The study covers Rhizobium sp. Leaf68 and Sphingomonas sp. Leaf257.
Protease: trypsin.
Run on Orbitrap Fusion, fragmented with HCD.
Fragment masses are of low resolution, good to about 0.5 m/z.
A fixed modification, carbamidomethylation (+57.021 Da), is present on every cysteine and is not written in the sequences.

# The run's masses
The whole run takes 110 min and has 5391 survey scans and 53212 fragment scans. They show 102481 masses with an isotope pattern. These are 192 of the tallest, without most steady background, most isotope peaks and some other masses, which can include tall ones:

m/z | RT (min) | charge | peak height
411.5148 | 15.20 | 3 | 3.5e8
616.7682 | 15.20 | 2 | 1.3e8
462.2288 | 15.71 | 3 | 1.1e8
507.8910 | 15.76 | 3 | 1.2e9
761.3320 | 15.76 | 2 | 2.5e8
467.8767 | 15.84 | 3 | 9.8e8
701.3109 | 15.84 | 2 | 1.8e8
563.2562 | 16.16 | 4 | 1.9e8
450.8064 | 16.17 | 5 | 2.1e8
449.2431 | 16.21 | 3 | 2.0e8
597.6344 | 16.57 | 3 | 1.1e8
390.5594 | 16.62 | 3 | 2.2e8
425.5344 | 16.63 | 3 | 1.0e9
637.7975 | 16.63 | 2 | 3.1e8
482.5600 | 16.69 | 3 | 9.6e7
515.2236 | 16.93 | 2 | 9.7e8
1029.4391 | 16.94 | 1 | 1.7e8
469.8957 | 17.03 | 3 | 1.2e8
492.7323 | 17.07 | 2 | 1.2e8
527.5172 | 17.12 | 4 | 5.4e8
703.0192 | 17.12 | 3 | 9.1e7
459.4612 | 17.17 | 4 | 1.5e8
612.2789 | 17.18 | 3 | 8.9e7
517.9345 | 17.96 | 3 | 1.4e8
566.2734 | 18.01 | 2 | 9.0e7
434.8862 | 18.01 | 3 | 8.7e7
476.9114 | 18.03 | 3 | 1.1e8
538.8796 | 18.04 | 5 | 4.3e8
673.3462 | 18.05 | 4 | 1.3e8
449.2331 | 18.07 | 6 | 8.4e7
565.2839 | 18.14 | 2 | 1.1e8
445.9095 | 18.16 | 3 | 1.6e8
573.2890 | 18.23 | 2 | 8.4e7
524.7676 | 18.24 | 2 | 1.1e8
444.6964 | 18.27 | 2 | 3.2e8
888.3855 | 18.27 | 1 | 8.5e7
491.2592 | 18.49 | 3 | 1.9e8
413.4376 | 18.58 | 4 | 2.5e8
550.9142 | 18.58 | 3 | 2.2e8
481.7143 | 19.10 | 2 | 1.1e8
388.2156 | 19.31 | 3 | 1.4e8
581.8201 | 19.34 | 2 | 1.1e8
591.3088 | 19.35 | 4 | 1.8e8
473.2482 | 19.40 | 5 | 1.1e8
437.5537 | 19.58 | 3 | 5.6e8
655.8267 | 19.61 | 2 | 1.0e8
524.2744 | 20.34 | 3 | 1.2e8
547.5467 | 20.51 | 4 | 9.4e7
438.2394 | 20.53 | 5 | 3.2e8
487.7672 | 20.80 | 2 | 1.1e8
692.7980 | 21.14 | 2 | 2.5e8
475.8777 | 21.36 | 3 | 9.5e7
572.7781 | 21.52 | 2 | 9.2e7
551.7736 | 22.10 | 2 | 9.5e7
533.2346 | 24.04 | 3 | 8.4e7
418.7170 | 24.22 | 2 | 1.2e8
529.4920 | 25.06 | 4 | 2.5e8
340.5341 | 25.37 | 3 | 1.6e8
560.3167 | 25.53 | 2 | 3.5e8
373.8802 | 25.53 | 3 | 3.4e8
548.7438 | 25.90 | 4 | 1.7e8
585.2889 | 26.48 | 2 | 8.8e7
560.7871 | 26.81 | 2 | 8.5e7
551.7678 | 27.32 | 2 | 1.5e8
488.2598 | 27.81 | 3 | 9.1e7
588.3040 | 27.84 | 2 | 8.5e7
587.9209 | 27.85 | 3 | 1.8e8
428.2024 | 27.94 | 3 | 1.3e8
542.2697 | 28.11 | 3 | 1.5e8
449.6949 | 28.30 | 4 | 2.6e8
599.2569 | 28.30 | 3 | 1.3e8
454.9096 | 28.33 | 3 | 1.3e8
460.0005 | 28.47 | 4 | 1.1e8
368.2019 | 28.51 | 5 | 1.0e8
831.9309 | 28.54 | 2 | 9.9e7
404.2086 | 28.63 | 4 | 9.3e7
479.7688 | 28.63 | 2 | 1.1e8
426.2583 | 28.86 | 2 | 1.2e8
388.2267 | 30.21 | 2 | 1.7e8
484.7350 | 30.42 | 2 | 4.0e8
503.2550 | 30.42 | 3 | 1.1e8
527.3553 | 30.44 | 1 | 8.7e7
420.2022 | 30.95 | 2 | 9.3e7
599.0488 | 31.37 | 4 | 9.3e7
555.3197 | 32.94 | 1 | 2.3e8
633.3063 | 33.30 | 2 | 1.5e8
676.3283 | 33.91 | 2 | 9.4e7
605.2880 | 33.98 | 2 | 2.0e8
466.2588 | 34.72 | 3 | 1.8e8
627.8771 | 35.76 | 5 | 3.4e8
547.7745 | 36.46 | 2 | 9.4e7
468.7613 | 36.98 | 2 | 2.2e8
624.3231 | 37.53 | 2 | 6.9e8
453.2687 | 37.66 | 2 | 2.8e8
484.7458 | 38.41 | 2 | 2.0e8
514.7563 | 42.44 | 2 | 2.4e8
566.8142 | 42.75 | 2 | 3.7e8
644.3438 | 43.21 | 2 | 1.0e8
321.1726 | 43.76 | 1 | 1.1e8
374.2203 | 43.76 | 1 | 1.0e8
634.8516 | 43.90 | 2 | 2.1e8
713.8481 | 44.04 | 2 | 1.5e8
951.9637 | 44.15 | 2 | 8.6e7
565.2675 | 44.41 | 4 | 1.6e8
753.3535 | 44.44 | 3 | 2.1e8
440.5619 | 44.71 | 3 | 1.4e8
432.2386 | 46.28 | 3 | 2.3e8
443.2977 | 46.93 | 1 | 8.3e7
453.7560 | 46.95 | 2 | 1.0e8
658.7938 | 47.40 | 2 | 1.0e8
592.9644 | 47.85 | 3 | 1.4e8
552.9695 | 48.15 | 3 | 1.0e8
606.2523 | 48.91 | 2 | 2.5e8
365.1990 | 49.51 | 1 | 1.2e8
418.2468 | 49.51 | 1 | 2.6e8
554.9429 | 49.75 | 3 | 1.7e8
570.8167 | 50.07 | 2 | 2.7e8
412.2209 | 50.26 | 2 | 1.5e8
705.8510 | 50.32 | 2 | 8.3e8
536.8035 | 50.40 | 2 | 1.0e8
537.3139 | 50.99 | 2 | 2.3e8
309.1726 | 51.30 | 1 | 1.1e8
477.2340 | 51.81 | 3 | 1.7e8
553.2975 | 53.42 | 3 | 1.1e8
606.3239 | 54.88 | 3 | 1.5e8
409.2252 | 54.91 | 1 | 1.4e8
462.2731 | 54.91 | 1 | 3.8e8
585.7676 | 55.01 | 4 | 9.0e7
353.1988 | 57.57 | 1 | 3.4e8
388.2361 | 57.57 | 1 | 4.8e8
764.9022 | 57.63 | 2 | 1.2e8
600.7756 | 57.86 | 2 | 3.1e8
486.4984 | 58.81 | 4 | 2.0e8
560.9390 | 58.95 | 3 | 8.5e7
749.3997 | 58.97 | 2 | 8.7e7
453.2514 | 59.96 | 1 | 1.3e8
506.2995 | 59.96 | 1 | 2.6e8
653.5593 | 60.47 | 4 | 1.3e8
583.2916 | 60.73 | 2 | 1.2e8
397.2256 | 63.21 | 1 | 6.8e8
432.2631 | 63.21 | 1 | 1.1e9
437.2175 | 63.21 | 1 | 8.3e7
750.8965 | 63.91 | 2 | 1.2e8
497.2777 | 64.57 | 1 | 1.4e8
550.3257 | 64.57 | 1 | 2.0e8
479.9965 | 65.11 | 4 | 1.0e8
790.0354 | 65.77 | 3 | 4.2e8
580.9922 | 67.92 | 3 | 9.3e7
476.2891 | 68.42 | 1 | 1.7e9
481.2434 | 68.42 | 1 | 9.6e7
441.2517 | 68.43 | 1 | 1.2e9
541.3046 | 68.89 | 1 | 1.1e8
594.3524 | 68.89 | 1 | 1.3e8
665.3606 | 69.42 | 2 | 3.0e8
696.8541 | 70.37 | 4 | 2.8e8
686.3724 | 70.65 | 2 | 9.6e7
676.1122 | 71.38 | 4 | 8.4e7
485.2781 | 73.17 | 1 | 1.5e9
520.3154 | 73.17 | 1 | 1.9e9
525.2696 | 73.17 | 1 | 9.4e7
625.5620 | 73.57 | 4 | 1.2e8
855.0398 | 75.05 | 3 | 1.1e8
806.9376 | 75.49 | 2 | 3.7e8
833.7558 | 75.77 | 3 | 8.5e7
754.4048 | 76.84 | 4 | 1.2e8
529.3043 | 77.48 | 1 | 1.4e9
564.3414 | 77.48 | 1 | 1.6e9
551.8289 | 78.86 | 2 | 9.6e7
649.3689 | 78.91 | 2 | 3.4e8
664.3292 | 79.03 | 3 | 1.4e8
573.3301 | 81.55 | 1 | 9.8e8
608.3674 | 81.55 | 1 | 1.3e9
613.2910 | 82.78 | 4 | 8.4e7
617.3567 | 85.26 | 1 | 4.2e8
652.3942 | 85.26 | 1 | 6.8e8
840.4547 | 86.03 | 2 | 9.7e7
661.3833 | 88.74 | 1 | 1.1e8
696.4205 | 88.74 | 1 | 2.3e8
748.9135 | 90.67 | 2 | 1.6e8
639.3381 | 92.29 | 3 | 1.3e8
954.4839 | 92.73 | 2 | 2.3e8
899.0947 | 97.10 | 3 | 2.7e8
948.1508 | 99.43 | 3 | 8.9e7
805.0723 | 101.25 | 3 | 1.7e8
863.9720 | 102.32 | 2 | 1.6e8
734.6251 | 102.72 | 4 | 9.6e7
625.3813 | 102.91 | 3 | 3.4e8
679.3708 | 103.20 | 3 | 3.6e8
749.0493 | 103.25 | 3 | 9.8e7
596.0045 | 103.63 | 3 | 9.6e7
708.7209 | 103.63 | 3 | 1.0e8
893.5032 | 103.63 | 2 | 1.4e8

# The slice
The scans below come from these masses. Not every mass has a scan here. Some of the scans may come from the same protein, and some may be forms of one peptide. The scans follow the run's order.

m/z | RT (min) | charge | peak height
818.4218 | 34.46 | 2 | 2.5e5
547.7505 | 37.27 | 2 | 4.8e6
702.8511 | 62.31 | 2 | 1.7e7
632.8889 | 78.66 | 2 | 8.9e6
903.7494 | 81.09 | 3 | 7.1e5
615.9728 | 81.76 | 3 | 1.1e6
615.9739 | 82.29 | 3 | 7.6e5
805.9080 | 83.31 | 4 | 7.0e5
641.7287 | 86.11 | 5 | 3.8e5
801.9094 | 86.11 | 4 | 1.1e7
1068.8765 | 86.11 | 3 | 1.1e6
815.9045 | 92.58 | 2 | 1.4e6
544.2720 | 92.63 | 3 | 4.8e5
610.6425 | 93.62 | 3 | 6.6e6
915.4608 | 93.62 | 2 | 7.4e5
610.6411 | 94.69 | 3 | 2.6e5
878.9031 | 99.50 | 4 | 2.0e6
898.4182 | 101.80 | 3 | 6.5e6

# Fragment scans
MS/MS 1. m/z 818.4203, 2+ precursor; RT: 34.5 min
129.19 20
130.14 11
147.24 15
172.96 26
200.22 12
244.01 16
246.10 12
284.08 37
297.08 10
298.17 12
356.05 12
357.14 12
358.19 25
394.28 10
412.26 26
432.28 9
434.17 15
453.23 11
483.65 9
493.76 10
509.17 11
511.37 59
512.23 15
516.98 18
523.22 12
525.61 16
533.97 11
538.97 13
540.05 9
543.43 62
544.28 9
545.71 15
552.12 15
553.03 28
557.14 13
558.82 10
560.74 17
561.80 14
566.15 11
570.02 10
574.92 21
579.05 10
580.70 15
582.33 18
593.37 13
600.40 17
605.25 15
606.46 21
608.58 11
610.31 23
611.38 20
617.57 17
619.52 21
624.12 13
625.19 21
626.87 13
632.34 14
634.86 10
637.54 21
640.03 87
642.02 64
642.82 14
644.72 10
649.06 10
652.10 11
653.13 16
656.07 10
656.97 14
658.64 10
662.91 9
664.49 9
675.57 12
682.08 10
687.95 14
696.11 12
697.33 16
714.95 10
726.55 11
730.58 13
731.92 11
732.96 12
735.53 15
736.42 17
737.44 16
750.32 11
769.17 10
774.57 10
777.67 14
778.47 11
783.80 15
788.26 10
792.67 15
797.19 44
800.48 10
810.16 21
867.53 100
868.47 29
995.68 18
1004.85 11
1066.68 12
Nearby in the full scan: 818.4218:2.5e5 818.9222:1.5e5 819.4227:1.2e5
Top candidate: [+43.0058]-EANPDAKPGAVPEAVK, probability 0.90
Protein: DNA-directed RNA polymerase subunit beta (rpoB, A0ABU5LLR7, Sphingomonas sanguinis)
Assignments: y1-18 129.19, y1 147.24, b1 172.96, b2 244.01, y2 246.10, b3 358.19, y5 543.43, y5 isotope 544.28, y13^2 640.03, y9 867.53, y9 isotope 868.47, y10 995.68, y11 1066.68

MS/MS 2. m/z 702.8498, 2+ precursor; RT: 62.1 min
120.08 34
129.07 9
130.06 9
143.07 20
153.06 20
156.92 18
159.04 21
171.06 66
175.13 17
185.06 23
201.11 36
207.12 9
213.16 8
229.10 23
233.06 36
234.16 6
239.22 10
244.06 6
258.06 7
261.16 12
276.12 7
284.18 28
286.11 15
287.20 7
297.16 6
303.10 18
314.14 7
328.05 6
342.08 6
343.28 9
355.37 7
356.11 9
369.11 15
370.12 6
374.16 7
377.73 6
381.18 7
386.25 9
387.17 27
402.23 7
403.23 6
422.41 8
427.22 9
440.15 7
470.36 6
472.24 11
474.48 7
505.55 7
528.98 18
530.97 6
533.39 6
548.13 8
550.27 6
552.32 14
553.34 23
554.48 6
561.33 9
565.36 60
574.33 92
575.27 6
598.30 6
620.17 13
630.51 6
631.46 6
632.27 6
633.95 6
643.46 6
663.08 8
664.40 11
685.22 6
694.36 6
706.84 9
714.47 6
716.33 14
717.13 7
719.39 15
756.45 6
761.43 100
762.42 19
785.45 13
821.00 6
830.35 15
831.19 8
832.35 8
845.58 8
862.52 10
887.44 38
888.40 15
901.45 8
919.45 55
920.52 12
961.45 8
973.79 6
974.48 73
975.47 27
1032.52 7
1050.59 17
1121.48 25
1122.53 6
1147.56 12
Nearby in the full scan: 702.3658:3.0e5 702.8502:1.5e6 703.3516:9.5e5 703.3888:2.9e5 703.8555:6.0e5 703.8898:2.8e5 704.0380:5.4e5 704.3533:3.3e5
Top candidate: TGVPMGTPVFDGAR, probability 0.99
Protein: DNA-directed RNA polymerase subunit beta (rpoB, A0ABU5LLR7, Sphingomonas sanguinis)
Assignments: F immonium 120.08, b2 159.04, y1 175.13, y2-17 229.10, b3 258.06, y3-17 286.11, y3 303.10, b4 355.37, y7^2 381.18, y5 565.36, y11^2 574.33, y6 664.40, y7 761.43, y7 isotope 762.42, y8 862.52, y9-18 901.45, y9 919.45, y9 isotope 920.52, y10-18 1032.52, y10 1050.59, y11 1147.56

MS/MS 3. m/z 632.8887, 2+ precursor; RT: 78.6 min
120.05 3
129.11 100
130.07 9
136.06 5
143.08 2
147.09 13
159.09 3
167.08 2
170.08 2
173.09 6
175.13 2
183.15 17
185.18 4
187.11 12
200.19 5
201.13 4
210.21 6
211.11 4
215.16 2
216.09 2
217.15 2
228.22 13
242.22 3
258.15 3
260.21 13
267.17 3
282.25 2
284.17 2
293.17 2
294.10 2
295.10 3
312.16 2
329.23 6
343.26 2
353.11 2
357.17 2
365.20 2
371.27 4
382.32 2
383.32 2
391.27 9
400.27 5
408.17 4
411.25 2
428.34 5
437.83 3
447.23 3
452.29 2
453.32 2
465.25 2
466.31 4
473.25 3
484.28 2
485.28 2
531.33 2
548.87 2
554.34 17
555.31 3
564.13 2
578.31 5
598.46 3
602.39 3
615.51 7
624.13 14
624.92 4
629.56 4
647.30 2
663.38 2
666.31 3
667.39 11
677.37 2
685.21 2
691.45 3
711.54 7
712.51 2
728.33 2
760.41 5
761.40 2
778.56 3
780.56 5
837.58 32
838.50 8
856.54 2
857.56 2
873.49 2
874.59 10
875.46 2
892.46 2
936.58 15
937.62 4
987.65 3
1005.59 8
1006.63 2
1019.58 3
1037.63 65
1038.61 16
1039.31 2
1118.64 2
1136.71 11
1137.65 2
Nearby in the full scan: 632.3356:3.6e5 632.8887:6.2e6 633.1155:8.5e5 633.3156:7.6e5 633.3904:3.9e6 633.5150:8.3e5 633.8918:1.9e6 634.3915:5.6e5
Top candidate: KVTVGIIYMLK, probability 0.99
Protein: DNA-directed RNA polymerase subunit beta (rpoB, A0ABU5LLR7, Sphingomonas sanguinis)
Assignments: y1-18 129.11, Y immonium 136.06, y1 147.09, a2 200.19, b2-18 210.21, b2 228.22, y2-18 242.22, y2 260.21, b3 329.23, y3 391.27, a4 400.27, b4 428.34, y4 554.34, y4 isotope 555.31, b6 598.46, p-18^2 624.13, y5 667.39, b7 711.54, b7 isotope 712.51, y6 780.56, y7 837.58, y7 isotope 838.50, b8 874.59, b8 isotope 875.46, y8 936.58, y8 isotope 937.62, b9-18 987.65, b9 1005.59, b9 isotope 1006.63, y9-18 1019.58, y9 1037.63, y9 isotope 1038.61, y10 1136.71, y10 isotope 1137.65

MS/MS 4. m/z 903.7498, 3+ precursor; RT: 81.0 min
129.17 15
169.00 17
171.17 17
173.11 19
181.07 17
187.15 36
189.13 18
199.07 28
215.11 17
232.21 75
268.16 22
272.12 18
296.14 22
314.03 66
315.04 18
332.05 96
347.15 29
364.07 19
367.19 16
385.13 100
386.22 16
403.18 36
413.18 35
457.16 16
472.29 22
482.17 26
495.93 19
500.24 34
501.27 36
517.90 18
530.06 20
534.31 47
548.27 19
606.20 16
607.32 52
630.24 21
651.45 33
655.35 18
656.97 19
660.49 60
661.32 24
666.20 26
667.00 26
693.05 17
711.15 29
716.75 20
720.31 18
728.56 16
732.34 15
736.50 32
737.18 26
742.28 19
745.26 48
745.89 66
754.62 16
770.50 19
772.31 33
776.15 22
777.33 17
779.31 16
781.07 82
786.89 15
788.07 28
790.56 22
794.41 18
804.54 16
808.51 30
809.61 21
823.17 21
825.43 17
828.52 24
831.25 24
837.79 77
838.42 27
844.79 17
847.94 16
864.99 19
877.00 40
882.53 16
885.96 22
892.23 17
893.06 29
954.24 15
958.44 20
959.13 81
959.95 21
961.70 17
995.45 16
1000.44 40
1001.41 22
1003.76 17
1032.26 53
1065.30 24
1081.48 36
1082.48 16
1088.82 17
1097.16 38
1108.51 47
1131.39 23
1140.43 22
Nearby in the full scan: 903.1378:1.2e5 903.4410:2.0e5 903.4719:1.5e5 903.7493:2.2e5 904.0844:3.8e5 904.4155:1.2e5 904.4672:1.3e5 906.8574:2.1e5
Top candidate: ESDVSEM[+15.9949]LELAGLHTSGQSDLFDGR, probability 0.99
Protein: DNA-directed RNA polymerase subunit beta (rpoB, A0ABU5LLR7, Sphingomonas sanguinis)
Assignments: a2 189.13, b2-18 199.07, y2-17 215.11, y2 232.21, b3 332.05, y3 347.15, b4-18 413.18, b5-18 500.24, y5 607.32, y12^2 660.49, y13^2 716.75, y14^2 745.26, y15^2 781.07, b7 794.41, y16^2 837.79, y18^2 958.44, y19^2 1032.26, y10 1081.48, y10 isotope 1082.48, b21^2 1108.51

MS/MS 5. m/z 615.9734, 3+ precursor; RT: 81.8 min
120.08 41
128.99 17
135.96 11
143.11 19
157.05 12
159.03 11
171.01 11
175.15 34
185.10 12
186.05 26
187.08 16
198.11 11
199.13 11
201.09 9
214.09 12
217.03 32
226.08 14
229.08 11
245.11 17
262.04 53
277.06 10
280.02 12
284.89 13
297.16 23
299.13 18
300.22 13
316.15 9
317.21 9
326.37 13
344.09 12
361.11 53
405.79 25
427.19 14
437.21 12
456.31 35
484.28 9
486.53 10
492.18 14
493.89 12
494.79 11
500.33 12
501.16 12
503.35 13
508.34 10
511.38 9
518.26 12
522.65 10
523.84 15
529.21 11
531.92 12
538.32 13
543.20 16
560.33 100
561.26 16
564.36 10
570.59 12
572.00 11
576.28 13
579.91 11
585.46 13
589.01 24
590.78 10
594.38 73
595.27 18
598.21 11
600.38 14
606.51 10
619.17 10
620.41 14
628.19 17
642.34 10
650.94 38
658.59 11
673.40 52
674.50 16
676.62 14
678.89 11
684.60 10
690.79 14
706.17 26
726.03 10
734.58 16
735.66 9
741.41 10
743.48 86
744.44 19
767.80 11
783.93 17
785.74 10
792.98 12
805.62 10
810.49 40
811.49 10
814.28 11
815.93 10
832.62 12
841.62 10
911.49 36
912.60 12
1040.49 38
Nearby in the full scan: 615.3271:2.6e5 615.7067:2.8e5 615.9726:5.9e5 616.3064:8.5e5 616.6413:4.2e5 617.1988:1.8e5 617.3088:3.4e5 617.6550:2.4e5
Top candidate: M[+15.9949]NVGQIFETHLGWAAR, probability 0.99
Protein: DNA-directed RNA polymerase subunit beta (rpoB, A0ABU5LLR7, Sphingomonas sanguinis)
Assignments: F immonium 120.08, W immonium 159.03, y1 175.15, b2-17 245.11, b2 262.04, y3 317.21, b3 361.11, y8^2 456.31, y4 503.35, b5-17 or y14^3 529.21, y5 560.33, y5 isotope 561.26, y10^2 594.38, y11^2 650.94, y6 673.40, y6 isotope 674.50, y13^2 743.48, y14^2 792.98, y7 810.49, y7 isotope 811.49, y8 911.49, y8 isotope 912.60, y9 1040.49

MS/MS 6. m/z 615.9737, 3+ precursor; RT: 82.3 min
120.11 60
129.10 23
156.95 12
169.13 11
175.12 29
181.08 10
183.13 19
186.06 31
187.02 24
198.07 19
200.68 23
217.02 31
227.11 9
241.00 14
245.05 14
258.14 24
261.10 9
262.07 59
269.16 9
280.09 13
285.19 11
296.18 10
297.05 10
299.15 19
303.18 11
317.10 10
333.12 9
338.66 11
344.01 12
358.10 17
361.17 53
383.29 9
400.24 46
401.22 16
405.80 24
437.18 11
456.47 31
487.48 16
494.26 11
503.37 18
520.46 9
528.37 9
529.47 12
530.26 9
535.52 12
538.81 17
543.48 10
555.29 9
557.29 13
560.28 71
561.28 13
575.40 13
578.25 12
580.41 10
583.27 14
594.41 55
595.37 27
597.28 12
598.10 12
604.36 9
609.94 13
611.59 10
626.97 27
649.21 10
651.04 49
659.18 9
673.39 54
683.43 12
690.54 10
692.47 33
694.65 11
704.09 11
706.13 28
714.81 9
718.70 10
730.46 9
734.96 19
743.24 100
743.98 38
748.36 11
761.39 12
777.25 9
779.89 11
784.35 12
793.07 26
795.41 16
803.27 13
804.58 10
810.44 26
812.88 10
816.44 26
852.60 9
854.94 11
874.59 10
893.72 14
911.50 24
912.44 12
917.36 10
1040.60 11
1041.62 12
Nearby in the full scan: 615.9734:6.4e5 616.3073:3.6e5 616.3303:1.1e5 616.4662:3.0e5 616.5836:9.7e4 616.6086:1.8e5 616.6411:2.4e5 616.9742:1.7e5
Same precursor as scan 5. The peaks in common include that scan's y7, y8, y8^2, y9, y10^2, y11^2, y13^2 and y14^2.
Top candidate: M[+15.9949]NVGQIFETHLGWAAR, probability 0.99
Protein: DNA-directed RNA polymerase subunit beta (rpoB, A0ABU5LLR7, Sphingomonas sanguinis)
Assignments: F immonium 120.11, y1 175.12, b2-17 245.05, b2 262.07, y3 317.10, a3 333.12, b3 361.17, b4-18 400.24, b4-18 isotope 401.22, y8^2 456.47, y4 503.37, y5 560.28, y5 isotope 561.28, y10^2 594.41, y11^2 651.04, y6 673.39, y12^2 714.81, y13^2 743.24, y14^2 793.07, y7 810.44, y8 911.50, y8 isotope 912.44, y9 1040.60

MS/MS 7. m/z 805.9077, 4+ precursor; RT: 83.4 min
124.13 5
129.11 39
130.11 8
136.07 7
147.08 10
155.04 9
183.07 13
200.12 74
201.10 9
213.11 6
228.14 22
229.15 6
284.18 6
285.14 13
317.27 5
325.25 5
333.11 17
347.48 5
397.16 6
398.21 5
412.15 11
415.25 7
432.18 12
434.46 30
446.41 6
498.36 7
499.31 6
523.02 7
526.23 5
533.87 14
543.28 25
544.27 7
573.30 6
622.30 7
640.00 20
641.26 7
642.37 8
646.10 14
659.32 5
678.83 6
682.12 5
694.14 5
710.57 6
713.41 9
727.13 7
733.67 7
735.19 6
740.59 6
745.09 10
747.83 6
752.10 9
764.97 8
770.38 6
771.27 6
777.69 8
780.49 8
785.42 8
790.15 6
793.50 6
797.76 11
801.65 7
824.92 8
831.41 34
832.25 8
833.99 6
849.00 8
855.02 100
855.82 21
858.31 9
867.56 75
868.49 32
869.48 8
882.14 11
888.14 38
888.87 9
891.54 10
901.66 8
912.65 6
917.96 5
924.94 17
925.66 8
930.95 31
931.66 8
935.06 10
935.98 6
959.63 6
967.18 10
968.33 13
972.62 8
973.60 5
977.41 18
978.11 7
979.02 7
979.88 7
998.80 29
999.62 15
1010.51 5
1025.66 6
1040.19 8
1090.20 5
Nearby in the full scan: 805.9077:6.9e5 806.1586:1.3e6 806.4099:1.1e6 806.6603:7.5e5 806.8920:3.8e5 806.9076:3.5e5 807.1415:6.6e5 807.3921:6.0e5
Relative to scan 1, the neutral mass is about 1584.78 Da heavier. The peaks in common include scan 1's y1, y5 and y9.
Top candidate: NLGM[+15.9949]QVAAQLEDWREANPDAKPGAVPEAVK, probability 0.99
Protein: DNA-directed RNA polymerase subunit beta (rpoB, A0ABU5LLR7, Sphingomonas sanguinis)
Assignments: y1-18 129.11, y1 147.08, a2 200.12, b2 228.14, b3 285.14, y3 317.27, b4 432.18, y9^2 434.46, y11^2 533.87, y5 543.28, y5 isotope 544.27, y13^2 or y18-18^3 640.00, b6-18 641.26, y6 642.37, b6 659.32, y7 713.41, y8 770.38, y23^3 831.41, y24^3 855.02, y9 867.56, y9 isotope 868.49, y25^3 888.14, y26^3 930.95, y18^2 968.33, y28^3 998.80, y20^2 1090.20

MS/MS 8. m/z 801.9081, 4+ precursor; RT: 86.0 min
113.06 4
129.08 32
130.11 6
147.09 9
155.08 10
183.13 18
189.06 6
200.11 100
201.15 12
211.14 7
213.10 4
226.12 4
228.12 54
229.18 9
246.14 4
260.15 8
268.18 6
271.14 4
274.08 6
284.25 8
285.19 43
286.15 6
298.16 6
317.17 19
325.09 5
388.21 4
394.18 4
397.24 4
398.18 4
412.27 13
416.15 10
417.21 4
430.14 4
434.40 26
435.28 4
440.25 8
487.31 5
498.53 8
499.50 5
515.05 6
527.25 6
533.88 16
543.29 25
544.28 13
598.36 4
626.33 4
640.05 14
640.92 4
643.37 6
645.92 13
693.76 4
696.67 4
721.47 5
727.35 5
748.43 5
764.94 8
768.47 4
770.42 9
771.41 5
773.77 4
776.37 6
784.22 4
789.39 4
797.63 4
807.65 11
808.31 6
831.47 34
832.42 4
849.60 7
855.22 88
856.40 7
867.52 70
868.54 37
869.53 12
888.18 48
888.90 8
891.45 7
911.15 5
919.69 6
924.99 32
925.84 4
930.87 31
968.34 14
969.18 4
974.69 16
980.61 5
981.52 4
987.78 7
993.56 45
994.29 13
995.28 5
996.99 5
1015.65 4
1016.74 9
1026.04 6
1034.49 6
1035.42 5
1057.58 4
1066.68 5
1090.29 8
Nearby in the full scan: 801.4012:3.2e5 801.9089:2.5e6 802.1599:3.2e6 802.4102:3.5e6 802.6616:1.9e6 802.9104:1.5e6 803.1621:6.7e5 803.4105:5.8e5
Relative to scan 7, the neutral mass is about 16.00 Da lighter. Recurring here: that scan's y3, y5, y8, y9, y9^2, y11^2, y20^2 and y26^3. Moved by the same mass, divided by the ion's charge: scan 7's b4 to 416.15, b6 to 643.37, y28^3 to 993.56.
Top candidate: NLGMQVAAQLEDWREANPDAKPGAVPEAVK, probability 0.99
Protein: DNA-directed RNA polymerase subunit beta (rpoB, A0ABU5LLR7, Sphingomonas sanguinis)
Assignments: y1-18 129.08, y1 147.09, a2 200.11, b2-17 211.14, b2 228.12, y2 246.14, b3-17 268.18, b3 285.19, y3 317.17, b4-18 398.18, b4 416.15, b4 isotope 417.21, y9^2 434.40, y10^2 498.53, b5-17 527.25, y11^2 533.88, y5 543.29, b6-17 626.33, b6 643.37, y18^3 645.92, y8 770.42, y8 isotope 771.41, y22^3 807.65, b23^3 or y23^3 831.47, b24^3 or y24^3 855.22, y9 867.52, y9 isotope 868.54, b25^3 or y25^3 888.18, y26^3 930.87, y18^2 or y27-18^3 968.34, y28^3 993.56, y19-18^2 1016.74, y11 1066.68, y20^2 1090.29

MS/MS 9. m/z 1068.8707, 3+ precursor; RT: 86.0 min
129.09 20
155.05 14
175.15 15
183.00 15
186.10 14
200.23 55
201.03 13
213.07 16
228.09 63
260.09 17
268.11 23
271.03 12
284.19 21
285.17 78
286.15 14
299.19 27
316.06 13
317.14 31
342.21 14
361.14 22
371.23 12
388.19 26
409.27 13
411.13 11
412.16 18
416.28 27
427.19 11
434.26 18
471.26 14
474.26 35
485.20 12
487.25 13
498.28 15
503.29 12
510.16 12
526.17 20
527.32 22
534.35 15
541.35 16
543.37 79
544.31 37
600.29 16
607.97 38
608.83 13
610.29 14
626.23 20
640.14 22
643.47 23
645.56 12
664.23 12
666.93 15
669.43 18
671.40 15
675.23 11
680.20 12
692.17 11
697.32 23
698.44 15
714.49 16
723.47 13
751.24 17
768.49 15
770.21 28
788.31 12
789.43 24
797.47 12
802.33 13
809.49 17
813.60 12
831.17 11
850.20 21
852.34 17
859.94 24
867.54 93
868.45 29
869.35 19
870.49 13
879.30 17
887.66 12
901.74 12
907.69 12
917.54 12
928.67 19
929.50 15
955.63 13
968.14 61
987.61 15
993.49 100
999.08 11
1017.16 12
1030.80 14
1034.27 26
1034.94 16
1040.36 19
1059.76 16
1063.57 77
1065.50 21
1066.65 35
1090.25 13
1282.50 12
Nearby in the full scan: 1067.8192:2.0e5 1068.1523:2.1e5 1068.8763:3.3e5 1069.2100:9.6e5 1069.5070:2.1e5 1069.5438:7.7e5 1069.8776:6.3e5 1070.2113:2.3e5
The same neutral mass as scan 8, in a different charge state and at about the same time. Recurring here: that scan's b3, b4, y3, y5, y9, y11, y20^2 and y28^3.
Top candidate: NLGMQVAAQLEDWREANPDAKPGAVPEAVK, probability 0.99
Protein: DNA-directed RNA polymerase subunit beta (rpoB, A0ABU5LLR7, Sphingomonas sanguinis)
Assignments: y1-18 129.09, a2 200.23, b2 228.09, b3-17 268.11, b3 285.17, y3 317.14, a4 388.19, b4 416.28, y5 543.37, b7-17 697.32, b7 714.49, y9 867.54, y9 isotope 868.45, y18^2 968.14, y28^3 993.49, y11 1066.65, y20^2 1090.25

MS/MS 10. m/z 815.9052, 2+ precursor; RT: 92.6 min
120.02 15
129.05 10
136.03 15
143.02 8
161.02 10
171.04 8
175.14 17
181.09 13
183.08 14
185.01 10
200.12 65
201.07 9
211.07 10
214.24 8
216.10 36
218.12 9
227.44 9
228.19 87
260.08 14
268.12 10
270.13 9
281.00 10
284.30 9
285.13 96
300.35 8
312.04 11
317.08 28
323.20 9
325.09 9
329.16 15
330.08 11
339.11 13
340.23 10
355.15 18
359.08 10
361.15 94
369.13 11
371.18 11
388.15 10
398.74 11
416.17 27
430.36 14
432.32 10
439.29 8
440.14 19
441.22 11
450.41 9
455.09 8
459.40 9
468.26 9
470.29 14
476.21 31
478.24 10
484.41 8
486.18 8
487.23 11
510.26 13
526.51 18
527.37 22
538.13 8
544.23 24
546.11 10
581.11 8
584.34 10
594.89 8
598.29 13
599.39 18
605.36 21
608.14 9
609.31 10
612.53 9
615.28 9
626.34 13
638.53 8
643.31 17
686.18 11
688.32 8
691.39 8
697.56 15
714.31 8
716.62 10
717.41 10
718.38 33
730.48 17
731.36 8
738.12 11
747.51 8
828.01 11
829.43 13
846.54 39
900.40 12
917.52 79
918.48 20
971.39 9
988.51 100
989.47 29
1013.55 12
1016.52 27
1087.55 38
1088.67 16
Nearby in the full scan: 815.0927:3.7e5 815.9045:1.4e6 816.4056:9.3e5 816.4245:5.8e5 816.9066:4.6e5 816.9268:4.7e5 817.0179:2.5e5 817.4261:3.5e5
Relative to scan 9, the neutral mass is about 1573.79 Da lighter. Shared peaks include scan 9's b2, b3, b4 and b7.
Top candidate: NLGMQVAAQLEDWR, probability 0.99
Protein: DNA-directed RNA polymerase subunit beta (rpoB, A0ABU5LLR7, Sphingomonas sanguinis)
Assignments: y1 175.14, a2 200.12, b2-17 211.07, b2 228.19, b3-17 268.12, b3 285.13, y2 361.15, b4 416.17, y7^2 459.40, y3 476.21, b5 544.23, y4 605.36, b6-17 626.34, b6 643.31, b7 714.31, y5 718.38, y6-17 829.43, y6 846.54, y7-17 900.40, y7 917.52, y7 isotope 918.48, y8 988.51, y8 isotope 989.47, y9 1087.55, y9 isotope 1088.67

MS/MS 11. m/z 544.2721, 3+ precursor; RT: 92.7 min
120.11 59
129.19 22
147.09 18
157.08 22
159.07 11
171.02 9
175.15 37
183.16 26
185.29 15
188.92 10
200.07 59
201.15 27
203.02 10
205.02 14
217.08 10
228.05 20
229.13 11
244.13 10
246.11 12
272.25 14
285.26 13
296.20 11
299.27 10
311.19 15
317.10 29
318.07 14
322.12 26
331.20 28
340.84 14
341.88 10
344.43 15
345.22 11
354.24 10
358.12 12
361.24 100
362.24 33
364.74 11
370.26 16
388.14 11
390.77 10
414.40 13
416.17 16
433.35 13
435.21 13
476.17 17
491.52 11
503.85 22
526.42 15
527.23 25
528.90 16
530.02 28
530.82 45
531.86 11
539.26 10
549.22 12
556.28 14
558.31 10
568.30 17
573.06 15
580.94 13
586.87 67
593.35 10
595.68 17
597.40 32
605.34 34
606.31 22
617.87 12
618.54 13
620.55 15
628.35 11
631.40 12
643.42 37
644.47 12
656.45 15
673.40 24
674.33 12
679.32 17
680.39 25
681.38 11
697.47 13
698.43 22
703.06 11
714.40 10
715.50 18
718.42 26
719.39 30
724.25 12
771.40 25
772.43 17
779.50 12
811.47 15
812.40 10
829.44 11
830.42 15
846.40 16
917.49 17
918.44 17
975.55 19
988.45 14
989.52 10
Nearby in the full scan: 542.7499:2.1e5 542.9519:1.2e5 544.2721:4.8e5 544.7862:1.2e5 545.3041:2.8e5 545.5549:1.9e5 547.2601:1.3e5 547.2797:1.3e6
The same neutral mass as scan 10, at another charge and at about the same time. The peaks in common include that scan's b7, y1, y2, y4, y5, y6, y7 and y8.
Top candidate: NLGMQVAAQLEDWR, probability 0.99
Protein: DNA-directed RNA polymerase subunit beta (rpoB, A0ABU5LLR7, Sphingomonas sanguinis)
Assignments: W immonium 159.07, y1 175.15, a2 200.07, b3 285.26, y2 361.24, y2 isotope 362.24, b4 416.17, y4 605.34, b6 643.42, b6 isotope 644.47, b7 714.40, y5 718.42, y6-17 829.44, y6 846.40, y7 917.49, y8 988.45, y8 isotope 989.52

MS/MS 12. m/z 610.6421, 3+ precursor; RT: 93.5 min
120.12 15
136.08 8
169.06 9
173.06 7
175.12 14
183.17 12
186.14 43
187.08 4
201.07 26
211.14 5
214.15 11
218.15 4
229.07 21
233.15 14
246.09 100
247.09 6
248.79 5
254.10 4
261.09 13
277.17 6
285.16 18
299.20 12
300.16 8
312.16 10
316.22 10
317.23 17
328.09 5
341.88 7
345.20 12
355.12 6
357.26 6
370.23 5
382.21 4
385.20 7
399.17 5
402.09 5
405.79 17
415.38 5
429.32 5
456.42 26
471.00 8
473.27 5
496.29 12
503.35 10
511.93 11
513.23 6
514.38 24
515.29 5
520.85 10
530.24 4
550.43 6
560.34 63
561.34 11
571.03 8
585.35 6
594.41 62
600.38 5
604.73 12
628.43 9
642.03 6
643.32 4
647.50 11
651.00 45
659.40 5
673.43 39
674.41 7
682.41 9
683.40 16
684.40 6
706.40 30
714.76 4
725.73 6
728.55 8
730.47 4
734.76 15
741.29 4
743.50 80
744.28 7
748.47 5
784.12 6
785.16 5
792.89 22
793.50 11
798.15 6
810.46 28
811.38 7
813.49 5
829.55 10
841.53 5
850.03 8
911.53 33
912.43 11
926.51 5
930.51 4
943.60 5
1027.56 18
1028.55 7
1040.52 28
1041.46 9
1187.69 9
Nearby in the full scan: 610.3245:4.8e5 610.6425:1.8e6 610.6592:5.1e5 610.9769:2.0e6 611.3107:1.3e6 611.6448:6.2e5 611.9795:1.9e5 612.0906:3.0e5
Against scan 5, this peptide measures about 15.99 Da lighter. Recurring here: that scan's y6, y7, y8, y8^2, y9, y10^2, y11^2 and y13^2. Shifted by that mass: scan 5's b3 to 345.20.
Top candidate: MNVGQIFETHLGWAAR, probability 0.99
Protein: DNA-directed RNA polymerase subunit beta (rpoB, A0ABU5LLR7, Sphingomonas sanguinis)
Assignments: F immonium 120.12, y1 175.12, a2 218.15, b2-17 or y2-17 229.07, b2 or y2 246.09, y3-18 299.20, y3 317.23, b3 345.20, b4-17 385.20, y7^2 405.79, y8^2 456.42, y13^3 496.29, y4 503.35, y9-18^2 511.93, b5-17 513.23, y9^2 520.85, b5 530.24, y5 560.34, y5 isotope 561.34, y10^2 594.41, p-18^3 604.73, b6 643.32, y11^2 651.00, y6 673.43, y6 isotope 674.41, y13^2 743.50, b14^2 or y14^2 792.89, y7 810.46, y7 isotope 811.38, y15^2 850.03, y8 911.53, y8 isotope 912.43, y9 1040.52, y9 isotope 1041.46, y10 1187.69

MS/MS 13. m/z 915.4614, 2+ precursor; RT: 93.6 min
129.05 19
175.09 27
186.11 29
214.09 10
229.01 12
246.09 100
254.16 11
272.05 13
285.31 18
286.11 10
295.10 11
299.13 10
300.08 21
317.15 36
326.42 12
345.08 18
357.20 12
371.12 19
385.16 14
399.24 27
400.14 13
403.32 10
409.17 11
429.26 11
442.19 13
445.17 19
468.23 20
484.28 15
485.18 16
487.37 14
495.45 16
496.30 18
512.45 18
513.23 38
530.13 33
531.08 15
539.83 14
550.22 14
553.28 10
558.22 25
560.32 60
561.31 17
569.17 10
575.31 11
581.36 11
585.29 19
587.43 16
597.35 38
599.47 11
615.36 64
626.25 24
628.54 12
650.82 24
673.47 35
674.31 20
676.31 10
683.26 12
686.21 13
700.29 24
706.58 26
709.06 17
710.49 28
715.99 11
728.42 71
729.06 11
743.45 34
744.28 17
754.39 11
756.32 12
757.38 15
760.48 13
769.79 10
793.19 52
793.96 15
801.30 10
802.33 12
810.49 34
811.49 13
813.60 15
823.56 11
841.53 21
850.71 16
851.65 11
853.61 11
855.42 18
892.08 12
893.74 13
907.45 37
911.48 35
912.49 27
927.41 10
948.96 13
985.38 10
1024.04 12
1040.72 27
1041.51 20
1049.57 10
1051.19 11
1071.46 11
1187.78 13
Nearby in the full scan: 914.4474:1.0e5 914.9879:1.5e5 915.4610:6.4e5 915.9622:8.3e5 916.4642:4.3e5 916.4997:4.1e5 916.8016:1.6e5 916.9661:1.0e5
Same neutral mass as scan 12, at another charge and at about the same time. Recurring here: scan 12's b5, y1, y5, y6, y7, y8, y11^2 and y13^2.
Top candidate: MNVGQIFETHLGWAAR, probability 0.99
Protein: DNA-directed RNA polymerase subunit beta (rpoB, A0ABU5LLR7, Sphingomonas sanguinis)
Assignments: y1 175.09, b2-17 229.01, b2 or y2 246.09, y3 or a3 317.15, b3 345.08, b4-17 385.16, b5-17 513.23, b5 530.13, b5 isotope 531.08, y5 560.32, y5 isotope 561.31, a6 615.36, b6-17 626.25, y11^2 650.82, y6 673.47, y6 isotope 674.31, y13^2 743.45, y14^2 or b14^2 793.19, y7 810.49, y7 isotope 811.49, y8 911.48

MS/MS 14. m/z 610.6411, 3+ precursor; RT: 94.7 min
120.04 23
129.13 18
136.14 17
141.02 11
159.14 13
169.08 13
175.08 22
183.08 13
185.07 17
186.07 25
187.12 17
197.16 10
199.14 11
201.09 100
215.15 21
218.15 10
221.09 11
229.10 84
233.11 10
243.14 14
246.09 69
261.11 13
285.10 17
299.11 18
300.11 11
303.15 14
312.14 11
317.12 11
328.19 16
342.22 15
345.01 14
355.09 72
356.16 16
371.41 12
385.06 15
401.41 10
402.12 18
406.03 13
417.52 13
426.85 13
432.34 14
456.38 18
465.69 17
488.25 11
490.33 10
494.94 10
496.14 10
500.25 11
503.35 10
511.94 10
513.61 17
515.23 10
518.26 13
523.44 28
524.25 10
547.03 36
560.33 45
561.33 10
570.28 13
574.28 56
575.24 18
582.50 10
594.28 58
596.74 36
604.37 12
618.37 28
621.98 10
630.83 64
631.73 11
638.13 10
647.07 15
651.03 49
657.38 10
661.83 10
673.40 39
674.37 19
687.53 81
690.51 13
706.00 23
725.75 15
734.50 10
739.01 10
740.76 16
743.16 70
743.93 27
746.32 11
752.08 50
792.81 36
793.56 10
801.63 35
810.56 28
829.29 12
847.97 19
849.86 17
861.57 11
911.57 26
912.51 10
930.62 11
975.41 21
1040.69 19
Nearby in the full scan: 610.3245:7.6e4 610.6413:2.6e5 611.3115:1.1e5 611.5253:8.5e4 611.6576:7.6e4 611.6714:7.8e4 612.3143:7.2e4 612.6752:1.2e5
The same precursor as scan 12. Recurring here: scan 12's y6, y7, y8, y8^2, y10^2, y11^2, y13^2 and y15^2.
Top candidate: MNVGQIFETHLGWAAR, probability 0.99
Protein: DNA-directed RNA polymerase subunit beta (rpoB, A0ABU5LLR7, Sphingomonas sanguinis)
Assignments: F immonium 120.04, W immonium 159.14, y1 175.08, a2 218.15, b2 or y2 246.09, y3 or a3 317.12, b3-17 328.19, b4 402.12, y8^2 456.38, y4 503.35, y5 560.33, y5 isotope 561.33, y10^2 594.28, y11^2 651.03, y6 673.40, y6 isotope 674.37, y13^2 743.16, y14^2 or b14^2 792.81, y7 810.56, y15^2 849.86, y8 911.57, y8 isotope 912.51

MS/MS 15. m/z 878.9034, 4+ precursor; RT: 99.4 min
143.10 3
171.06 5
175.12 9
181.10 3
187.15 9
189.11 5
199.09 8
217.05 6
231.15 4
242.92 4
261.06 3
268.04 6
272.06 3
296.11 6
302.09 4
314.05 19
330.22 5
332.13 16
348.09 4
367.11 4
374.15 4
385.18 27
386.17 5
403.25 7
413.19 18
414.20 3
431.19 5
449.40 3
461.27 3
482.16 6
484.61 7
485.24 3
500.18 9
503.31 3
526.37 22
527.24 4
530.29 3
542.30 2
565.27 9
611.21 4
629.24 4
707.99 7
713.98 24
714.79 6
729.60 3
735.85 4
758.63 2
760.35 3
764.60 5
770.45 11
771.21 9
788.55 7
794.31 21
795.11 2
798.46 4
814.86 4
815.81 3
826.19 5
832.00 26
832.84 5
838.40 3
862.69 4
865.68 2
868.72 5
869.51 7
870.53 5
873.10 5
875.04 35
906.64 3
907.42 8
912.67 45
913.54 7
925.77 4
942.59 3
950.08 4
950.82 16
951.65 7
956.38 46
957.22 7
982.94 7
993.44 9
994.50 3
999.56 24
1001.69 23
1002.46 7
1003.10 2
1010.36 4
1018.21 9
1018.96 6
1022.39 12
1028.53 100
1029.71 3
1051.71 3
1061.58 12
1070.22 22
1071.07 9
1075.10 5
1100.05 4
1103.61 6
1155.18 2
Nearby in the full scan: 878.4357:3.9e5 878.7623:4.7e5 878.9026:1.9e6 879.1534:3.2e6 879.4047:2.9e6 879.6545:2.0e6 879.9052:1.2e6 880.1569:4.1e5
Top candidate: ESDVSEMLELAGLHTSGQSDLFDGRTGDQFDR, probability 0.99
Protein: DNA-directed RNA polymerase subunit beta (rpoB, A0ABU5LLR7, Sphingomonas sanguinis)
Assignments: y1 175.12, a2 189.11, b2-18 199.09, b2 217.05, b3-18 314.05, b3 332.13, b4-18 413.19, b4-18 isotope 414.20, b4 431.19, b5-18 500.18, y9^2 526.37, y4 565.27, y12^2 or y19^3 713.98, y21^3 770.45, y22^3 794.31, y23^3 832.00, y7 838.40, y16^2 907.42, y25^3 912.67, y17^2 950.82, y26^3 956.38, y27^3 999.56, y18^2 1001.69, y28^3 1028.53, y19^2 1070.22, y21^2 1155.18

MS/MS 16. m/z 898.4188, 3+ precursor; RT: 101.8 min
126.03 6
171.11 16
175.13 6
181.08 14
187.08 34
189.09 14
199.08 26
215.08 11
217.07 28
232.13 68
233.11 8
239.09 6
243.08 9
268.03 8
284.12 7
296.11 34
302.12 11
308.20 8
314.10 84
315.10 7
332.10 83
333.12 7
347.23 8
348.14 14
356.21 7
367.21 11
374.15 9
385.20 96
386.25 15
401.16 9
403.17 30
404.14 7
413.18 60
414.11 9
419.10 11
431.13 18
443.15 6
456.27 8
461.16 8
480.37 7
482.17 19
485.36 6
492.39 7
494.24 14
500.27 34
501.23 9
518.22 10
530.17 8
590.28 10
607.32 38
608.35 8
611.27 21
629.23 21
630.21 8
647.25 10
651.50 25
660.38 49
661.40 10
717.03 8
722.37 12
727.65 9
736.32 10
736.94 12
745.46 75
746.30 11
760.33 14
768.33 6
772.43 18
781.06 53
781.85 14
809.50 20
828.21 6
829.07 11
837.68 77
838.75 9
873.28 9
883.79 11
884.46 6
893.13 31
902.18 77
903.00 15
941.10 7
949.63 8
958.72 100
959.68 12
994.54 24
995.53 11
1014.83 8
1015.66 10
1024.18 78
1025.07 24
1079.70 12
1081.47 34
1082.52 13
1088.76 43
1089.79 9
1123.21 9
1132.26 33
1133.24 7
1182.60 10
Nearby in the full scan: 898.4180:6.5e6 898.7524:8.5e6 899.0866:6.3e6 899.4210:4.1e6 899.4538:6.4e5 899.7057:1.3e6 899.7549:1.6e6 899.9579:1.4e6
Compared with scan 4, this peptide measures about 15.99 Da lighter. Shared peaks include that scan's y5, y10, y12^2, y13^2, y14^2, y15^2, y16^2 and y18^2. Moved by the same mass, divided by the ion's charge: scan 4's y19^2 to 1024.18.
Top candidate: ESDVSEMLELAGLHTSGQSDLFDGR, probability 0.99
Protein: DNA-directed RNA polymerase subunit beta (rpoB, A0ABU5LLR7, Sphingomonas sanguinis)
Assignments: y1 175.13, a2 189.09, b2-18 199.08, y2-17 215.08, b2 217.07, y2 232.13, b3-18 314.10, b3 332.10, y3 347.23, a4 403.17, b4-18 413.18, b4-18 isotope 414.11, b4 431.13, y4 494.24, b5 518.22, y5-17 590.28, y5 607.32, y5 isotope 608.35, b6-18 629.23, b6-18 isotope 630.21, b6 647.25, y12^2 660.38, y13^2 717.03, y6 722.37, y14^2 745.46, y15^2 781.06, y7 809.50, y16^2 837.68, y17^2 902.18, y18-18^2 949.63, y18^2 958.72, y9 994.54, y9 isotope 995.53, y19^2 1024.18, y10 1081.47, y10 isotope 1082.52, y20^2 1088.76, y21^2 1132.26, y11 1182.60

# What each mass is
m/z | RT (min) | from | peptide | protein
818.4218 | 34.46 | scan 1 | [+43.0058]-EANPDAKPGAVPEAVK | rpoB
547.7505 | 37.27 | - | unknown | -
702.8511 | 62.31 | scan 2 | TGVPMGTPVFDGAR | rpoB
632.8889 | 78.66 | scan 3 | KVTVGIIYMLK | rpoB
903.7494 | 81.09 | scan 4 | ESDVSEM[+15.9949]LELAGLHTSGQSDLFDGR | rpoB
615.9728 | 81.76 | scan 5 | M[+15.9949]NVGQIFETHLGWAAR | rpoB
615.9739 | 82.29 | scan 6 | M[+15.9949]NVGQIFETHLGWAAR | rpoB
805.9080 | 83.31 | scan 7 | NLGM[+15.9949]QVAAQLEDWREANPDAKPGAVPEAVK | rpoB
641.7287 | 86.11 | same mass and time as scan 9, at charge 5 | NLGMQVAAQLEDWREANPDAKPGAVPEAVK | rpoB
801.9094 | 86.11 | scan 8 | NLGMQVAAQLEDWREANPDAKPGAVPEAVK | rpoB
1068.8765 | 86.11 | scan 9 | NLGMQVAAQLEDWREANPDAKPGAVPEAVK | rpoB
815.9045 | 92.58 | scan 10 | NLGMQVAAQLEDWR | rpoB
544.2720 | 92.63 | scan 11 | NLGMQVAAQLEDWR | rpoB
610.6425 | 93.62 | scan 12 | MNVGQIFETHLGWAAR | rpoB
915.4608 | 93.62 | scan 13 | MNVGQIFETHLGWAAR | rpoB
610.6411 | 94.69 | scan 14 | MNVGQIFETHLGWAAR | rpoB
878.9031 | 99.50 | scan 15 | ESDVSEMLELAGLHTSGQSDLFDGRTGDQFDR | rpoB
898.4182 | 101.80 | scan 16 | ESDVSEMLELAGLHTSGQSDLFDGR | rpoB

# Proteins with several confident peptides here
- Scans 1, 2, 3, 4, 5, 6, 7, 8, 9, 10, 11, 12, 13, 14, 15 and 16: 8 peptides of DNA-directed RNA polymerase subunit beta (rpoB, A0ABU5LLR7, Sphingomonas sanguinis). These scans cover residues 1138-1183 and 1215-1271 of its 1392 residues.